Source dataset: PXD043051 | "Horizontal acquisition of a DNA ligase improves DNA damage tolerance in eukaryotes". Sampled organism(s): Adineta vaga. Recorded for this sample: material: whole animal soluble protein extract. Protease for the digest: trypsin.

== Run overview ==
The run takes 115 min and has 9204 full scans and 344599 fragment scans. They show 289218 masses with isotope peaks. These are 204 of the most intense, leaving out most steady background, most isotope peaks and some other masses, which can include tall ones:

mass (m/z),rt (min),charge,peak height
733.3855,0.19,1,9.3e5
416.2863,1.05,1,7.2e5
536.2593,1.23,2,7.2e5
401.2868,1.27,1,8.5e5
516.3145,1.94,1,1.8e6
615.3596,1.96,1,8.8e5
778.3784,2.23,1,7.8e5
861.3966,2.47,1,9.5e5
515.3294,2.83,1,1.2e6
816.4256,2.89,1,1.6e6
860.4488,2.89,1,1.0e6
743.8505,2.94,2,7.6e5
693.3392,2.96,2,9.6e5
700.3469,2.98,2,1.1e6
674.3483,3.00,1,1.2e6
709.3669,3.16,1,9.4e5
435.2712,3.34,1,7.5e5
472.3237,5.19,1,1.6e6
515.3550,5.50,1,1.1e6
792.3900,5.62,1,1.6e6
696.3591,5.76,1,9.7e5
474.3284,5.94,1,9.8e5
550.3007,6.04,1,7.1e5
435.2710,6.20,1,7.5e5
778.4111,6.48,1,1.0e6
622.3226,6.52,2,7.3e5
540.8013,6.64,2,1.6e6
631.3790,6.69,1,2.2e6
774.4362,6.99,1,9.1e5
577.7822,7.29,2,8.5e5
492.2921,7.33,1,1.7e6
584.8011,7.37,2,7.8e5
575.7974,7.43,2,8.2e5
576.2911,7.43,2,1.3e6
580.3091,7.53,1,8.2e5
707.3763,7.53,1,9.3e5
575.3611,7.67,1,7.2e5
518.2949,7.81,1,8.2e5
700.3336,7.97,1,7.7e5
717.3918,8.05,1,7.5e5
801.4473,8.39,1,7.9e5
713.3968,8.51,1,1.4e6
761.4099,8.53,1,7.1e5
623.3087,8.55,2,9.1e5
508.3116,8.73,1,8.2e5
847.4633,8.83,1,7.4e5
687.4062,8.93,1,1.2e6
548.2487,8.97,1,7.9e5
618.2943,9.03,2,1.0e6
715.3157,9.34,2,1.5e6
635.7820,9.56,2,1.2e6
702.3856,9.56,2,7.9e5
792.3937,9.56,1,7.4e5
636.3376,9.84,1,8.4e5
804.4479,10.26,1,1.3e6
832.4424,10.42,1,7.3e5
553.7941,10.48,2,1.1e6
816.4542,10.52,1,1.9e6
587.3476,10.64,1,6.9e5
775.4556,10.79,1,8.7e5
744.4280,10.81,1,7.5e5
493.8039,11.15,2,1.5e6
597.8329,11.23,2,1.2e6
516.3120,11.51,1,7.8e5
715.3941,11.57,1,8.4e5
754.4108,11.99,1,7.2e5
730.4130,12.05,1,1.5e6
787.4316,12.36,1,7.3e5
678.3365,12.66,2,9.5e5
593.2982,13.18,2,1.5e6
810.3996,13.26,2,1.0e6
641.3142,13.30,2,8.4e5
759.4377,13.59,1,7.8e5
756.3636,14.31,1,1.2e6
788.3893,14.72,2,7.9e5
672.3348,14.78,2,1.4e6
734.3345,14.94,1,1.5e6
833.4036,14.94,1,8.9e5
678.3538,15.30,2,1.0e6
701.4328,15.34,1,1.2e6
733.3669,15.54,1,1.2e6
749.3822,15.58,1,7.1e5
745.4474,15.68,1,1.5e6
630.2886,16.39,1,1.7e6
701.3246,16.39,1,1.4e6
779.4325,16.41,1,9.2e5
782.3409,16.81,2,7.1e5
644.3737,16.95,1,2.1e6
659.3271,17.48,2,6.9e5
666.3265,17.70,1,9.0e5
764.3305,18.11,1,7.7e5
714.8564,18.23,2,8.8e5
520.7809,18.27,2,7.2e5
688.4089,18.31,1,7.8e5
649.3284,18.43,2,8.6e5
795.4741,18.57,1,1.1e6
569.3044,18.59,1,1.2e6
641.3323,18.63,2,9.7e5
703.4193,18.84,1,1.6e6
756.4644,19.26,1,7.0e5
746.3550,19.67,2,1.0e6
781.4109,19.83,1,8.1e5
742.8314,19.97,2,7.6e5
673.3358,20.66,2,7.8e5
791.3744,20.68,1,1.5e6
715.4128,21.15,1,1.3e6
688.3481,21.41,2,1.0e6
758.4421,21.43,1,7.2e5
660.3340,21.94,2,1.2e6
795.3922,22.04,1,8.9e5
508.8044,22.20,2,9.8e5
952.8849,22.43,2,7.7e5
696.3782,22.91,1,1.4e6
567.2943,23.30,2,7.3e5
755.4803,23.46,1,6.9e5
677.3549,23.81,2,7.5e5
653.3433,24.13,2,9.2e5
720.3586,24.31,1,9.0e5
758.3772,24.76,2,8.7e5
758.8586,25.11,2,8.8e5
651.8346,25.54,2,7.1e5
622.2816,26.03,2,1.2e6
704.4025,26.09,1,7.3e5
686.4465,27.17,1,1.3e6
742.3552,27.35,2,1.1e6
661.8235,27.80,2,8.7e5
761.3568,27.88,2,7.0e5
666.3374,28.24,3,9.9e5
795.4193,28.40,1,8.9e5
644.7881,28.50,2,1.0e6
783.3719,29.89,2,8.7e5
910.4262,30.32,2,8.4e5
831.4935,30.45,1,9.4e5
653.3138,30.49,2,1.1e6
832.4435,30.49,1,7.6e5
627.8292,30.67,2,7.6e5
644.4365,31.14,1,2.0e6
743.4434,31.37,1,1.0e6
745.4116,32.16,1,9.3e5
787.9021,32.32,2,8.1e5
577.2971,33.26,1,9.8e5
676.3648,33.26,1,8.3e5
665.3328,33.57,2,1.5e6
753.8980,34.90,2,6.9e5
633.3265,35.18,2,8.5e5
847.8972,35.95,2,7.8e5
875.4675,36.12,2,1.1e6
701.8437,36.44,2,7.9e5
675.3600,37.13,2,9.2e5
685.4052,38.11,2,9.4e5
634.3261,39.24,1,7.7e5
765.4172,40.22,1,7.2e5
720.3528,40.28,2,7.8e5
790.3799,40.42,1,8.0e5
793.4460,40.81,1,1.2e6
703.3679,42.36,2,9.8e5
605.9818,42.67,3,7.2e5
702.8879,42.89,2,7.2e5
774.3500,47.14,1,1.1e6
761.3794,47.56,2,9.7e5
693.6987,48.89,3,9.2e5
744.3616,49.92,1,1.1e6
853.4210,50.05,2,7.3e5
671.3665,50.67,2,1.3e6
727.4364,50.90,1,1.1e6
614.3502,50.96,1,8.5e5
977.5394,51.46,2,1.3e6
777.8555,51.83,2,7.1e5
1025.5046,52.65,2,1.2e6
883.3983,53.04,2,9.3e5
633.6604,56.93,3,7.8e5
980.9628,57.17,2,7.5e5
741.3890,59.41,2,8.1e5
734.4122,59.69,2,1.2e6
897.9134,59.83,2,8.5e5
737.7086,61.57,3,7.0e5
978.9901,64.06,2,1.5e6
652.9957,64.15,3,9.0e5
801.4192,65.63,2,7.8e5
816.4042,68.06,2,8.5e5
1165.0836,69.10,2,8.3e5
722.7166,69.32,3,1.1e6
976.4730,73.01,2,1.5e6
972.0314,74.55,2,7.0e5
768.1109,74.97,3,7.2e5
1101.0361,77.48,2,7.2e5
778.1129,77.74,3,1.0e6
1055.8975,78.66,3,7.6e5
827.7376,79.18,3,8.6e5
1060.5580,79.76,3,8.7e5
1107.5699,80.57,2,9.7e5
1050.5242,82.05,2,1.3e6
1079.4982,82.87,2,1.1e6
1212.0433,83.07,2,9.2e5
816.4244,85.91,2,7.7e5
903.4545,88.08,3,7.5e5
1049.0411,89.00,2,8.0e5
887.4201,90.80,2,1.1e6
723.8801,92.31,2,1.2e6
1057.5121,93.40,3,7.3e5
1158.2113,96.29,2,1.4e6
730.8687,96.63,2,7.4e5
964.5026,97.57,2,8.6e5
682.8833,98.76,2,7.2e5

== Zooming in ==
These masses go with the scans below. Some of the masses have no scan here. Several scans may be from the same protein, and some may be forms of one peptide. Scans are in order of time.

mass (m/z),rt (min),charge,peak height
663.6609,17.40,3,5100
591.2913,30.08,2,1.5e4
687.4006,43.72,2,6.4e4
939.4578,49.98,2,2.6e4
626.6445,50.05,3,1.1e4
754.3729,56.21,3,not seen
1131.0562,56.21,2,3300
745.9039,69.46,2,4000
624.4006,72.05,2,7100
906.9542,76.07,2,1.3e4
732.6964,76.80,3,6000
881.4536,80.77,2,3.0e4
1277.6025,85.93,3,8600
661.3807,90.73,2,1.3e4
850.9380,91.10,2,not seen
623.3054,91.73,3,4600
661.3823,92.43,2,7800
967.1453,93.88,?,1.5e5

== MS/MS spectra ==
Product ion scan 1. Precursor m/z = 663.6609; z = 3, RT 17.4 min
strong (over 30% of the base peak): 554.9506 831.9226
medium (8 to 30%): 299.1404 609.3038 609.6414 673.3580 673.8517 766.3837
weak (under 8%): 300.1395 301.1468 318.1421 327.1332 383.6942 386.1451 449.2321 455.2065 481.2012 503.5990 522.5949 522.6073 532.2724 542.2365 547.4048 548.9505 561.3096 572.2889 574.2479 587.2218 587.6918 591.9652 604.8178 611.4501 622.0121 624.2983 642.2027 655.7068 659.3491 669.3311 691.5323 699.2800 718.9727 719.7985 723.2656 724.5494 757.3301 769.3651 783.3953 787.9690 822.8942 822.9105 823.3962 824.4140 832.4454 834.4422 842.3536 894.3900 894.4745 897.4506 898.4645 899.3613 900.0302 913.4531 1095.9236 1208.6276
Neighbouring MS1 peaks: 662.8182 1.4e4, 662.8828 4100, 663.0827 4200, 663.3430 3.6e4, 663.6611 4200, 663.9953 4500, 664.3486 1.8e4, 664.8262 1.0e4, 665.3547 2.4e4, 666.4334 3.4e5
Rank 1: YYP[Oxidation]GFHSVQKPHEVER
Probability: 55%
Lower-ranked matches: YYPGFH[Oxidation]SVQKPHEVER [15%]; other [30%]
What each peak is (first sequence):
299.1404  a2
318.1421  int P[Oxidation]GF
327.1332  b2
383.6942  y6++
455.2065  int P[Oxidation]GFH
532.2724  y4
542.2365  int P[Oxidation]GFHS
554.9506  y14+++
561.3096  y9++
604.8178  y10++
609.3038  y15+++
609.6414  y15+++ M+1
669.3311  y5
673.3580  y11++
766.3837  y6
822.9105  y14-H2O++
823.3962  y14-NH3++
831.9226  y14++
894.4745  y7
913.4531  y15++
1208.6276  y10

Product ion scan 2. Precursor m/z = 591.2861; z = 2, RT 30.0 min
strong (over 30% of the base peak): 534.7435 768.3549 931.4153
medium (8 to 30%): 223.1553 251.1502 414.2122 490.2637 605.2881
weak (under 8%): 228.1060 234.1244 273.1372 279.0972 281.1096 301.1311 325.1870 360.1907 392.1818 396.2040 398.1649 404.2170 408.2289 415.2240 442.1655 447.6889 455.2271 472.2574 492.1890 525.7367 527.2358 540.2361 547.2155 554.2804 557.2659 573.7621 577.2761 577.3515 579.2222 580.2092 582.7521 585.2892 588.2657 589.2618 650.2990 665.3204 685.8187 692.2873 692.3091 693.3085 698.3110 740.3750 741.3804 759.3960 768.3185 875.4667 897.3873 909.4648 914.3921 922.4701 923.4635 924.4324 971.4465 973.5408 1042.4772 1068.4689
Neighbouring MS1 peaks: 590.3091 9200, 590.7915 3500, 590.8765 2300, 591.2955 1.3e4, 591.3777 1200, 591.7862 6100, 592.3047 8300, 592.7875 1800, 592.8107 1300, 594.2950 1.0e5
Rank 1: LHYYDLSDR
Probability: 99%
What each peak is:
223.1553  a2
251.1502  b2
279.0972  int YD
301.1311  int HY
392.1818  int YDL
396.2040  b3-H2O
414.2122  b3
472.2574  y4-H2O
490.2637  y4
525.7367  y8-H2O++
534.7435  y8++
577.2761  b4
579.2222  int HYYD
588.2657  y5-NH3
605.2881  y5
692.3091  b5
768.3549  y6
914.3921  y7-NH3
931.4153  y7
1068.4689  y8

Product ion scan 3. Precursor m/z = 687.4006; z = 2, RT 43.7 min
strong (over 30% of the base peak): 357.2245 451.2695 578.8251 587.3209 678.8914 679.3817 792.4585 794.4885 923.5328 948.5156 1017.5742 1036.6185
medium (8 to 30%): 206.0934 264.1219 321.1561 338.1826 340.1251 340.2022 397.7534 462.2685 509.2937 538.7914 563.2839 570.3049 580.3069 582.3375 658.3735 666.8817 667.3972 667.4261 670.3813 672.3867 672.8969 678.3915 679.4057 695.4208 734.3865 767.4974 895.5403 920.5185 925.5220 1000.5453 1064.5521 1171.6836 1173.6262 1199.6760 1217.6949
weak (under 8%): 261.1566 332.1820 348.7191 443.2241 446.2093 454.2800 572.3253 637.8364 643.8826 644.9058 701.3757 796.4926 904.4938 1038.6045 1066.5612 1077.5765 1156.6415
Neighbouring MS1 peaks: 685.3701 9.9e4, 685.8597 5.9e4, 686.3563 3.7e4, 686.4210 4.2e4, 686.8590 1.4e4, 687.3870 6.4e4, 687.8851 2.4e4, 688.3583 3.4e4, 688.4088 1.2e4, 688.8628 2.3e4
Rank 1: SLRPQIVEIYR
Probability: 99%
What each peak is:
321.1561  y2-NH3
338.1826  y2
340.2022  b3-NH3
357.2245  b3
397.7534  b7++
451.2695  y3
454.2800  b4
462.2685  b8++
509.2937  y8++
563.2839  y4-NH3
578.8251  y9-NH3++
580.3069  y4
582.3375  b5
643.8826  y10++
667.4261  a6
678.3915  precursor-H2O++
678.8914  precursor-NH3++
679.3817  y5
695.4208  b6
792.4585  y6
794.4885  b7
895.5403  a8
920.5185  y7
923.5328  b8
1000.5453  y8-NH3
1017.5742  y8
1036.6185  b9
1156.6415  y9-NH3
1171.6836  a10
1199.6760  b10

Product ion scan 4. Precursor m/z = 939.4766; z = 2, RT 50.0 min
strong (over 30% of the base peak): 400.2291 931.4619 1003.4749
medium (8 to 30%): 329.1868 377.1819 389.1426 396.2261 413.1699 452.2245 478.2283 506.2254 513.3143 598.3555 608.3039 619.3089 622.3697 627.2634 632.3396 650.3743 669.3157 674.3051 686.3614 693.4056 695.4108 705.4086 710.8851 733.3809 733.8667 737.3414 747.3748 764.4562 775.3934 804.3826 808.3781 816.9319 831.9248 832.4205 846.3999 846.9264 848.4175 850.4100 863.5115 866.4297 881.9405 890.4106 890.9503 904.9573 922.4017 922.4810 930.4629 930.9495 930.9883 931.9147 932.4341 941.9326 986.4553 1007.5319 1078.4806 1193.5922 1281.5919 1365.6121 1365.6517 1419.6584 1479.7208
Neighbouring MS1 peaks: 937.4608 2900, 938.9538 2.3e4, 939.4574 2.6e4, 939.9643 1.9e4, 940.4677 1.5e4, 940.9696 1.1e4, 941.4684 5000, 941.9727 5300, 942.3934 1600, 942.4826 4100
Rank 1: SQIIQDGEDELHIPQR
Probability: 99%
What each peak is:
329.1868  b3
400.2291  y3
513.3143  y4
650.3743  y5
674.3051  b12-H2O++
775.3934  y13++
831.9248  y14++
832.4205  y14++ M+1
930.4629  precursor-H2O++
930.9495  precursor-NH3++
986.4553  b9
1007.5319  y8
1193.5922  y10
1365.6121  b12
1419.6584  y12-NH3

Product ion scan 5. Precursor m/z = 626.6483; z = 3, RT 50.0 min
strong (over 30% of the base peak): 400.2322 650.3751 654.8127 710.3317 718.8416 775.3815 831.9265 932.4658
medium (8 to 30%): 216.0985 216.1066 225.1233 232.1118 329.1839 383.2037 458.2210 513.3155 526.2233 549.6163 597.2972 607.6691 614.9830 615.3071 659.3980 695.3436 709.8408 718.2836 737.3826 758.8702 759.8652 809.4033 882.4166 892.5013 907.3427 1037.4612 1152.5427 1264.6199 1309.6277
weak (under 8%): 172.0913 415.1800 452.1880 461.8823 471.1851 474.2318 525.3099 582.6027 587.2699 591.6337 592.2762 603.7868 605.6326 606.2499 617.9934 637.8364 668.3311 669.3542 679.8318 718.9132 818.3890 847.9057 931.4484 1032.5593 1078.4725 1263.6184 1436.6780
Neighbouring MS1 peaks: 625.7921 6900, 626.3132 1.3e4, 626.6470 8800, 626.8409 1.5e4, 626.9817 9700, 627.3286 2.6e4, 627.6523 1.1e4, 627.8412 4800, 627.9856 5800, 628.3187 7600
The same neutral mass as scan 4, in a different charge state and at about the same time. Recurring here: that scan's b3, y3, y4, y5, y13++ and y14++.
Rank 1: SQIIQDGEDELHIPQR
Probability: 99%
What each peak is:
216.0985  b2
329.1839  b3
383.2037  y3-NH3
400.2322  y3
513.3155  y4
597.2972  y10++
650.3751  y5
654.8127  y11++
668.3311  b6-NH3
709.8408  y12-H2O++
710.3317  y12-NH3++
718.8416  y12++
775.3815  y13++
831.9265  y14++
892.5013  y7
1436.6780  y12

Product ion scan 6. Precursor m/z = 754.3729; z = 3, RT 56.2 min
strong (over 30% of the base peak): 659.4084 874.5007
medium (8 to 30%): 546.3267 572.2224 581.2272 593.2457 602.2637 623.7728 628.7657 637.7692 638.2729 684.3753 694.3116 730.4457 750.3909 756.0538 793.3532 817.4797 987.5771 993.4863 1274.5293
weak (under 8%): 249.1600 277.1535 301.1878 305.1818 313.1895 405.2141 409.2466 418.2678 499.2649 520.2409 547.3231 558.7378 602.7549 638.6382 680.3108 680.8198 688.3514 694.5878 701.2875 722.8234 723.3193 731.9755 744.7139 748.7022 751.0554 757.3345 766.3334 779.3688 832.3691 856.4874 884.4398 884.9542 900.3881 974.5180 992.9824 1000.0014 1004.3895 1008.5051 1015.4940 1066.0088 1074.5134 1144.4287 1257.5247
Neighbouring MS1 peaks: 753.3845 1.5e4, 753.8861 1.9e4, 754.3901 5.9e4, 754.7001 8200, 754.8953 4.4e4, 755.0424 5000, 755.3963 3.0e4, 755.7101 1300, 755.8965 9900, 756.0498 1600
Rank 1: IYQDNHETDSALGSALQIASK
Probability: 99%
What each peak is:
249.1600  a2
277.1535  b2
305.1818  y3
313.1895  int ALQ
405.2141  b3
409.2466  y8++
418.2678  y4
520.2409  b4
546.3267  y5
558.7378  b9++
593.2457  b10-H2O++
628.7657  b11-H2O++
637.7692  b11++
638.2729  b11++ M+1
659.4084  y6
694.3116  b12++
722.8234  b13++
723.3193  b13++ M+1
730.4457  y7
748.7022  precursor-NH3+++
757.3345  b14-H2O++
766.3334  b14++
793.3532  b15-NH3++
817.4797  y8
856.4874  y9-H2O
874.5007  y9
900.3881  b7
987.5771  y10
992.9824  y19++
993.4863  y19++ M+1
1066.0088  y20-NH3++
1074.5134  y20++
1274.5293  b11

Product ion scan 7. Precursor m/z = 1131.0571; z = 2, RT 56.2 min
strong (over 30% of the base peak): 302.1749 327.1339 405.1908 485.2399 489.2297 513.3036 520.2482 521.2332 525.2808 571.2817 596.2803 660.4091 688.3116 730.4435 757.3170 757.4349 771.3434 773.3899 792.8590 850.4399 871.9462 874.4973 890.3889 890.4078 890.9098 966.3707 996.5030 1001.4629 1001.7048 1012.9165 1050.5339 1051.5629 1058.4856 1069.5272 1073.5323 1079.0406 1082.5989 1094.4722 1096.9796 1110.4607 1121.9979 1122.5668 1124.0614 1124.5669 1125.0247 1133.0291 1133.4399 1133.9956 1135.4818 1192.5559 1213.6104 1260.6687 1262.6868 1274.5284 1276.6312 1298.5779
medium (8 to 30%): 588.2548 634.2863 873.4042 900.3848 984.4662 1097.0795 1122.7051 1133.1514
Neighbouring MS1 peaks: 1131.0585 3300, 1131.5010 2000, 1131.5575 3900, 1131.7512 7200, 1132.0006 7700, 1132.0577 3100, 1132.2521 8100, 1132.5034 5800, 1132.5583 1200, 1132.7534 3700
The same neutral mass as scan 6, at another charge and at about the same time. The peaks in common include that scan's b4, b7, b11, y7 and y9.
Rank 1: IYQDNHETDSALGSALQIASK
Probability: 90%
What each peak is:
520.2482  b4
634.2863  b5
730.4435  y7
771.3434  b6
792.8590  b15-H2O++
874.4973  y9
900.3848  b7
984.4662  y19-NH3++
1260.6687  y13
1274.5284  b11

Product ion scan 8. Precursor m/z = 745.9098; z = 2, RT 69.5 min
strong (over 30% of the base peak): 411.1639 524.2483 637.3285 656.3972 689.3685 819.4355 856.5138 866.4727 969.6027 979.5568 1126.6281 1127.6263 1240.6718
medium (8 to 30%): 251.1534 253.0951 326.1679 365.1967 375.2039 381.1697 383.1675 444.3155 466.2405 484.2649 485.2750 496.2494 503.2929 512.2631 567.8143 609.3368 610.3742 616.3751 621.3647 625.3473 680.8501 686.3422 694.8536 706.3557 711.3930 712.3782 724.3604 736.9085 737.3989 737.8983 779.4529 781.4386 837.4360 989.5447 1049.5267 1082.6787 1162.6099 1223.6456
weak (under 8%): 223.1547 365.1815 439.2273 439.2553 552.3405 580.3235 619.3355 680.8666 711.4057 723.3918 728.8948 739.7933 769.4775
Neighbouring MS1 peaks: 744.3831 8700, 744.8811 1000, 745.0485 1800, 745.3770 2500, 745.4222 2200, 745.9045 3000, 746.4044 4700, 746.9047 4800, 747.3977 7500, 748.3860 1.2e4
Rank 1: IHNFLSYLIQSR
Probability: 99%
What each peak is:
223.1547  a2
251.1534  b2
365.1967  b3
375.2039  int NFL
484.2649  a4
503.2929  y4
512.2631  b4
616.3751  y5
625.3473  b5
680.8501  y11-NH3++
689.3685  y11++
712.3782  b6
736.9085  precursor-H2O++
737.3989  precursor-NH3++
737.8983  precursor-NH3++ M+1
779.4529  y6
866.4727  y7
979.5568  y8
1126.6281  y9
1127.6263  y9 M+1
1223.6456  y10-NH3
1240.6718  y10

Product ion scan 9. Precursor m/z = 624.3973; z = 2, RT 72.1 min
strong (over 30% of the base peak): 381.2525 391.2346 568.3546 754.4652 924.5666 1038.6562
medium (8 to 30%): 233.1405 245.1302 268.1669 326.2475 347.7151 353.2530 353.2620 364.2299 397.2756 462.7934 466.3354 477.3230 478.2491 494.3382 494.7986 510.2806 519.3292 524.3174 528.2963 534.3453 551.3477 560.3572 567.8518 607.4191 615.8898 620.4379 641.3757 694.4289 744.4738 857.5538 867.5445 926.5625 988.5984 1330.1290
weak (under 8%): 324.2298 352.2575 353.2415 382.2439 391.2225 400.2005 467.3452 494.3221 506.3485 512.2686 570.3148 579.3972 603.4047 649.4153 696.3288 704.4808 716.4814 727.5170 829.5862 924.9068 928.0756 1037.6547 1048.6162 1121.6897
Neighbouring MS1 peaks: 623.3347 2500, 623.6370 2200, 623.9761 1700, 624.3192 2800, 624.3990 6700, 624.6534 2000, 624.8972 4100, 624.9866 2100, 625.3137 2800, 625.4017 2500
Rank 1: LPLGILIHPFK
Probability: 99%
What each peak is:
245.1302  int PF
268.1669  int PLG
324.2298  b3
353.2530  a4
381.2525  b4
391.2346  y3
462.7934  y8++
477.3230  int ILIH
494.3382  b5
510.2806  y4-H2O
519.3292  y9++
528.2963  y4
551.3477  b10++
567.8518  y10++
607.4191  b6
615.8898  precursor-NH3++
641.3757  y5
754.4652  y6
857.5538  b8
867.5445  y7
924.5666  y8
1037.6547  y9

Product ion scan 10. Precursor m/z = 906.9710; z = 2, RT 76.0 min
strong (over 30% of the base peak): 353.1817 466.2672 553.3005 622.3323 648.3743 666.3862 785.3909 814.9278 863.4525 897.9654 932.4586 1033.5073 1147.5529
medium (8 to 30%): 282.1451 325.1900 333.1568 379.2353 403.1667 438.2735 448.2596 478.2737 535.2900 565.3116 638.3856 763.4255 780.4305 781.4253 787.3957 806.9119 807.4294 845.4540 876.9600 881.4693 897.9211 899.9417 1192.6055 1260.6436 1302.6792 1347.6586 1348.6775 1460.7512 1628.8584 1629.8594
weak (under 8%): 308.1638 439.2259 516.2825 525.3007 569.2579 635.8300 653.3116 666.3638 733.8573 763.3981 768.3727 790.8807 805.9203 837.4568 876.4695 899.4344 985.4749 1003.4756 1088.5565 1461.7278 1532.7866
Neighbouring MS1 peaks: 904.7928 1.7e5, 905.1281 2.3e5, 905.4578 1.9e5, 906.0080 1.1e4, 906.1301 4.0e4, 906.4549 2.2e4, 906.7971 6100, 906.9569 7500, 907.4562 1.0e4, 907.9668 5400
Rank 1: SPPALSINTFYGSGFVR
Probability: 99%
What each peak is:
282.1451  b3
325.1900  a4
353.1817  b4
379.2353  int PPAL
438.2735  a5
448.2596  b5-H2O
466.2672  b5
478.2737  y4
525.3007  a6
535.2900  b6-H2O
553.3005  b6
565.3116  y5
622.3323  y6
638.3856  a7
648.3743  b7-H2O
666.3862  b7
763.3981  b8-NH3
768.3727  y7-NH3
780.4305  b8
785.3909  y7
805.9203  y15-H2O++
814.9278  y15++
863.4525  y16++
881.4693  b9
897.9654  precursor-H2O++
932.4586  y8
1033.5073  y9
1147.5529  y10
1260.6436  y11
1347.6586  y12
1460.7512  y13
1628.8584  y15
1629.8594  y15 M+1

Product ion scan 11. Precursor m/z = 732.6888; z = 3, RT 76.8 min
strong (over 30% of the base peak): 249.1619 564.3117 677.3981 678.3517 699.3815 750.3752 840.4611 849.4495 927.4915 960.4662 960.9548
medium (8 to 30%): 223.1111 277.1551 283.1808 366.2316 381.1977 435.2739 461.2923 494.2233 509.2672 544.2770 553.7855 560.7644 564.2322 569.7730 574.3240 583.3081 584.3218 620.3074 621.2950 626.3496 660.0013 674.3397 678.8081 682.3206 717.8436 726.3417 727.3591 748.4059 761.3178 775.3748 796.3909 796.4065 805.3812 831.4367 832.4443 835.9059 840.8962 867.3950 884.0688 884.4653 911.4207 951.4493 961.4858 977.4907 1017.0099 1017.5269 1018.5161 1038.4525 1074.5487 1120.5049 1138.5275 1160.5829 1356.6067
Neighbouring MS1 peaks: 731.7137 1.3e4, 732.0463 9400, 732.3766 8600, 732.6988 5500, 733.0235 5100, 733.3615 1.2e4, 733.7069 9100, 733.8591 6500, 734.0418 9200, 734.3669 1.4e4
Rank 1: YLVDDKSESTMSYIEFLR
Probability: 90%
What each peak is:
249.1619  a2
277.1551  b2
435.2739  y3
560.7644  b10-H2O++
564.3117  y4
569.7730  b10++
677.3981  y5
678.8081  b12++
840.4611  y6
927.4915  y7
951.4493  y16-H2O++
960.4662  y16++
1017.0099  y17++
1120.5049  b10-H2O
1138.5275  b10
1356.6067  b12

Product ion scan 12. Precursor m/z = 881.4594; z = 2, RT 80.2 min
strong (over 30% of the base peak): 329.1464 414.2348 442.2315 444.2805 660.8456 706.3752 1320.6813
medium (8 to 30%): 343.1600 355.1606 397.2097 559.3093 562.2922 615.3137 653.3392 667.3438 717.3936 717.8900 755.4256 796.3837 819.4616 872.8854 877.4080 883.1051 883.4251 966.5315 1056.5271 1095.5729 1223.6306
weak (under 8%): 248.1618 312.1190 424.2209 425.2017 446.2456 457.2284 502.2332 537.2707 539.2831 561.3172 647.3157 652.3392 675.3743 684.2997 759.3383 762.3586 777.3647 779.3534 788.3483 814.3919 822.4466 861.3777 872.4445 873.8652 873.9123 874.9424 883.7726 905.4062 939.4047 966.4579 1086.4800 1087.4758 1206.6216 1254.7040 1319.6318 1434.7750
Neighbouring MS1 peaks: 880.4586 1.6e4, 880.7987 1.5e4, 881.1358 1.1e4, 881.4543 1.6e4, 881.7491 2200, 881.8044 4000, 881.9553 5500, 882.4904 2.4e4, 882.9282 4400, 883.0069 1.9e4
Rank 1: VNDLPQEFLFDPVTK
Probability: 99%
What each peak is:
248.1618  y2
312.1190  b3-NH3
329.1464  b3
343.1600  int NDL
355.1606  int PQE
414.2348  a4
424.2209  b4-H2O
425.2017  b4-NH3
442.2315  b4
444.2805  y4
502.2332  int PQEF
537.2707  int EFLF
539.2831  b5
559.3093  y5
615.3137  int PQEFL
652.3392  y11-NH3++
660.8456  y11++
667.3438  b6
706.3752  y6
717.3936  y12++
717.8900  y12++ M+1
779.3534  b7-NH3
796.3837  b7
819.4616  y7
872.4445  precursor-H2O++
966.5315  y8
1056.5271  b9
1095.5729  y9
1223.6306  y10
1320.6813  y11

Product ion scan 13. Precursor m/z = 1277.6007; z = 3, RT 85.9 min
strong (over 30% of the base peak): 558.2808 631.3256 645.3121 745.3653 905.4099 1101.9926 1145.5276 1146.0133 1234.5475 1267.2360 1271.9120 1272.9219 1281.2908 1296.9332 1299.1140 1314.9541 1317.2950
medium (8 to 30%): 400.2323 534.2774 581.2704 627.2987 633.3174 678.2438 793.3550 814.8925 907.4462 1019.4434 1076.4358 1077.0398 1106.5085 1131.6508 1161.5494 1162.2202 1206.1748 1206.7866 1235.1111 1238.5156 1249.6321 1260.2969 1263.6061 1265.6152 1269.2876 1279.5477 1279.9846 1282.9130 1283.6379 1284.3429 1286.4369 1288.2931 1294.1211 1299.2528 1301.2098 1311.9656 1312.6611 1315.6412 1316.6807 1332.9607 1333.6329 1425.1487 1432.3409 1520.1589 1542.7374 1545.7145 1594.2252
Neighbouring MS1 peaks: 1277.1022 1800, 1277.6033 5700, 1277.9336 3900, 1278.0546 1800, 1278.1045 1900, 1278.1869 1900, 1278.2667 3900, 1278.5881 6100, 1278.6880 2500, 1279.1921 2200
Rank 1: ETDVISPYAEEPPISPVLSE[Methyl]E[Methyl]NQQMNC[Carbamidomethyl]NPEVMR
Probability: 30%
Lower-ranked matches: other [70%]
What each peak is:
534.2774  y4
558.2808  b5
627.2987  b6-H2O
631.3256  y5
645.3121  b6
745.3653  y6
905.4099  b8
1019.4434  y8
1101.9926  y18++
1145.5276  y19++
1234.5475  b11
1271.9120  precursor-NH3+++
1299.1140  y22++

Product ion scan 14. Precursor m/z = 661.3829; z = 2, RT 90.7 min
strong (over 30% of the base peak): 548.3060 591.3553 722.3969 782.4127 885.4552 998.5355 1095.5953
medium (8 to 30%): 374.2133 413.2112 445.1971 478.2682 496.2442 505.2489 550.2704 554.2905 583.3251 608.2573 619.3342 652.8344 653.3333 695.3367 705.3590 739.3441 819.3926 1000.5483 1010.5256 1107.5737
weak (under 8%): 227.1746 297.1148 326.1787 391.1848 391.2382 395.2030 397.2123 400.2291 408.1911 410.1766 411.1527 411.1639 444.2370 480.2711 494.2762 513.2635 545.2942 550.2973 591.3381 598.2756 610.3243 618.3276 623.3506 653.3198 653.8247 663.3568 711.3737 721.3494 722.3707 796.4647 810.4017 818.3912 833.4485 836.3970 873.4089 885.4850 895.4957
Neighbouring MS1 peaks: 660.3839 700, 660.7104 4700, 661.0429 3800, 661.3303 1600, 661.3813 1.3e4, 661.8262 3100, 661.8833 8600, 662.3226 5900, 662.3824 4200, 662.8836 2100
Rank 1: LIPLYMLSMIK
Probability: 65%
Lower-ranked matches: LLPLYMLSMIK [30%]
What each peak is (first sequence):
227.1746  b2
374.2133  y3-NH3
391.2382  y3
478.2682  y4
505.2489  int PLYM
548.3060  y9++
591.3553  y5
705.3590  y6-NH3
722.3969  y6
885.4552  y7
998.5355  y8
1095.5953  y9

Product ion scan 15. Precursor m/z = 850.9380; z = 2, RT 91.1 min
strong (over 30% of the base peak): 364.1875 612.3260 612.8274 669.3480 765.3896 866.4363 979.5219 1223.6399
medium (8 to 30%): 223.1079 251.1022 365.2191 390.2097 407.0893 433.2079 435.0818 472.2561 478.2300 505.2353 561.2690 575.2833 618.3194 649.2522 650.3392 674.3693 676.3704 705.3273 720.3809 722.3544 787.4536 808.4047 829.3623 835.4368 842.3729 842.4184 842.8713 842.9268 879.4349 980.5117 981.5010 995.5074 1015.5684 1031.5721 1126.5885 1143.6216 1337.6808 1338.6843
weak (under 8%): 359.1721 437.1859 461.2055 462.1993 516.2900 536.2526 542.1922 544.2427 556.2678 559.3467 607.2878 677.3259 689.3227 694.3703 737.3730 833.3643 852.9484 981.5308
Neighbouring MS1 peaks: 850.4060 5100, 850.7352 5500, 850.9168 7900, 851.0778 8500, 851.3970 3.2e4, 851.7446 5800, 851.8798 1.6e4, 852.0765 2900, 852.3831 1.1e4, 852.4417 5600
Rank 1: SYINPFITFLDNTR
Probability: 99%
What each peak is:
223.1079  a2
251.1022  b2
359.1721  int NPF
364.1875  b3
390.2097  y3
461.2055  b4-NH3
472.2561  int INPF
478.2300  b4
505.2353  y4
575.2833  b5
612.3260  y10++
612.8274  y10++ M+1
618.3194  y5
669.3480  y11++
705.3273  b6-NH3
722.3544  b6
765.3896  y6
835.4368  b7
842.4184  precursor-NH3++
842.9268  precursor-NH3++ M+1
866.4363  y7
979.5219  y8
1126.5885  y9
1223.6399  y10
1337.6808  y11
1338.6843  y11 M+1
Looks chimeric with: LC[Carbamidomethyl]YVALDFEQEMATAASSSSLEK [z=3] - b3 437.1859, b4 536.2526, b5 607.2878, y6 650.3392, y7 737.3730, y8 808.4047

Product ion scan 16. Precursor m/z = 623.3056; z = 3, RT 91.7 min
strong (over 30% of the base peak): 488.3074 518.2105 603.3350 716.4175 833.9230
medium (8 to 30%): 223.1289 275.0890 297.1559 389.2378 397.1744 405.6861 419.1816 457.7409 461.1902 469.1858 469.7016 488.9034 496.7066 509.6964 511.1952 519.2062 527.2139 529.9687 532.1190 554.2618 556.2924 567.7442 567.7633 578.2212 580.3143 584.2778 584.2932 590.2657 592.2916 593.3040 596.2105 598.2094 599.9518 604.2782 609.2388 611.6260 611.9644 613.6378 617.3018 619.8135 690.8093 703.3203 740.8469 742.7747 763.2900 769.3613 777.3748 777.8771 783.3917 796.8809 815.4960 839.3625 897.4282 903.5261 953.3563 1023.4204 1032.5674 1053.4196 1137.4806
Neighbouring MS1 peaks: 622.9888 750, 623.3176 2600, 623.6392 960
Rank 1: unknown

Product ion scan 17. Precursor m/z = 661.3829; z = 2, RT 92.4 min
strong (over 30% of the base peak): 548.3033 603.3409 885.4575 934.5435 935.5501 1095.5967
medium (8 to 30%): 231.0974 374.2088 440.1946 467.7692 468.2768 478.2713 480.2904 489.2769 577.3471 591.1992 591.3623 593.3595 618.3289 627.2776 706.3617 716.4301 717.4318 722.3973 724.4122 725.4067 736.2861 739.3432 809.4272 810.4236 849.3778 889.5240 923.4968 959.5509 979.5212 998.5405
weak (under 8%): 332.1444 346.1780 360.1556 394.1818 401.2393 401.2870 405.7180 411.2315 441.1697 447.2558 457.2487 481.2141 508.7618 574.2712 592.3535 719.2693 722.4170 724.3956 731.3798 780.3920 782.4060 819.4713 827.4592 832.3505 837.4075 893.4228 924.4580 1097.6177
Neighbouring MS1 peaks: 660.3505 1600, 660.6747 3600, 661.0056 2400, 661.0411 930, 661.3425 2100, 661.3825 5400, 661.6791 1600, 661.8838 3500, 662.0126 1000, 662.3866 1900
Rank 1: LIPLYMLSMIK
Probability: 65%
Lower-ranked matches: LLPLYMLSMIK [30%]
What each peak is (first sequence):
374.2088  y3-NH3
478.2713  y4
548.3033  y9++
591.3623  y5
722.3973  y6
885.4575  y7
998.5405  y8
1095.5967  y9

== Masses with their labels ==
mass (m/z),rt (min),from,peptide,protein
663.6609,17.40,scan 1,YYP[Oxidation]GFHSVQKPHEVER (uncertain),"Uncharacterized protein (A0A814SBD2), if the peptide is right"
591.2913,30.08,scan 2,LHYYDLSDR,Uncharacterized protein (A0A814SBD2)
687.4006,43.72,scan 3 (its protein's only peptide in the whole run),SLRPQIVEIYR,DUF2059 domain-containing protein (A0A814F7H9) (rests on one peptide)
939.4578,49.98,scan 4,SQIIQDGEDELHIPQR,a variant or close relative of Uncharacterized protein (A0A814SBD2)
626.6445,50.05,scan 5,SQIIQDGEDELHIPQR,a variant or close relative of Uncharacterized protein (A0A814SBD2)
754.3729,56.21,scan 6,IYQDNHETDSALGSALQIASK,Uncharacterized protein (A0A814SBD2)
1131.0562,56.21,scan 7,IYQDNHETDSALGSALQIASK,Uncharacterized protein (A0A814SBD2)
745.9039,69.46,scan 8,IHNFLSYLIQSR,Uncharacterized protein (A0A814SBD2)
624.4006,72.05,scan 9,LPLGILIHPFK,Uncharacterized protein (A0A814SBD2)
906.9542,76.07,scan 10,SPPALSINTFYGSGFVR,Uncharacterized protein (A0A814SBD2)
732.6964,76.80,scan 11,YLVDDKSESTMSYIEFLR,Uncharacterized protein (A0A814SBD2)
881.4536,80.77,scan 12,VNDLPQEFLFDPVTK,Uncharacterized protein (A0A814SBD2)
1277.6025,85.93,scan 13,ETDVISPYAEEPPISPVLSE[Methyl]E[Methyl]NQQMNC[Carbamidomethyl]NPEVMR (only a guess),"Uncharacterized protein (A0A814SBD2), if the peptide is right"
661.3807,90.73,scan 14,LIPLYMLSMIK (I or L uncertain),Uncharacterized protein (A0A814SBD2)
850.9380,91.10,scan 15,SYINPFITFLDNTR,Uncharacterized protein (A0A814SBD2)
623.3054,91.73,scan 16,unknown,-
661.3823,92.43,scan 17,LIPLYMLSMIK (I or L uncertain),Uncharacterized protein (A0A814SBD2)
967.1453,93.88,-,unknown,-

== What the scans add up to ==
- Scans 2, 4, 5, 6, 7, 8, 9, 10, 11, 12, 14, 15 and 17: 10 peptides of Uncharacterized protein (EDS130_LOCUS22248, A0A814SBD2, Adineta ricciae) or of its close relatives. Scans 1 and 13 may belong here too.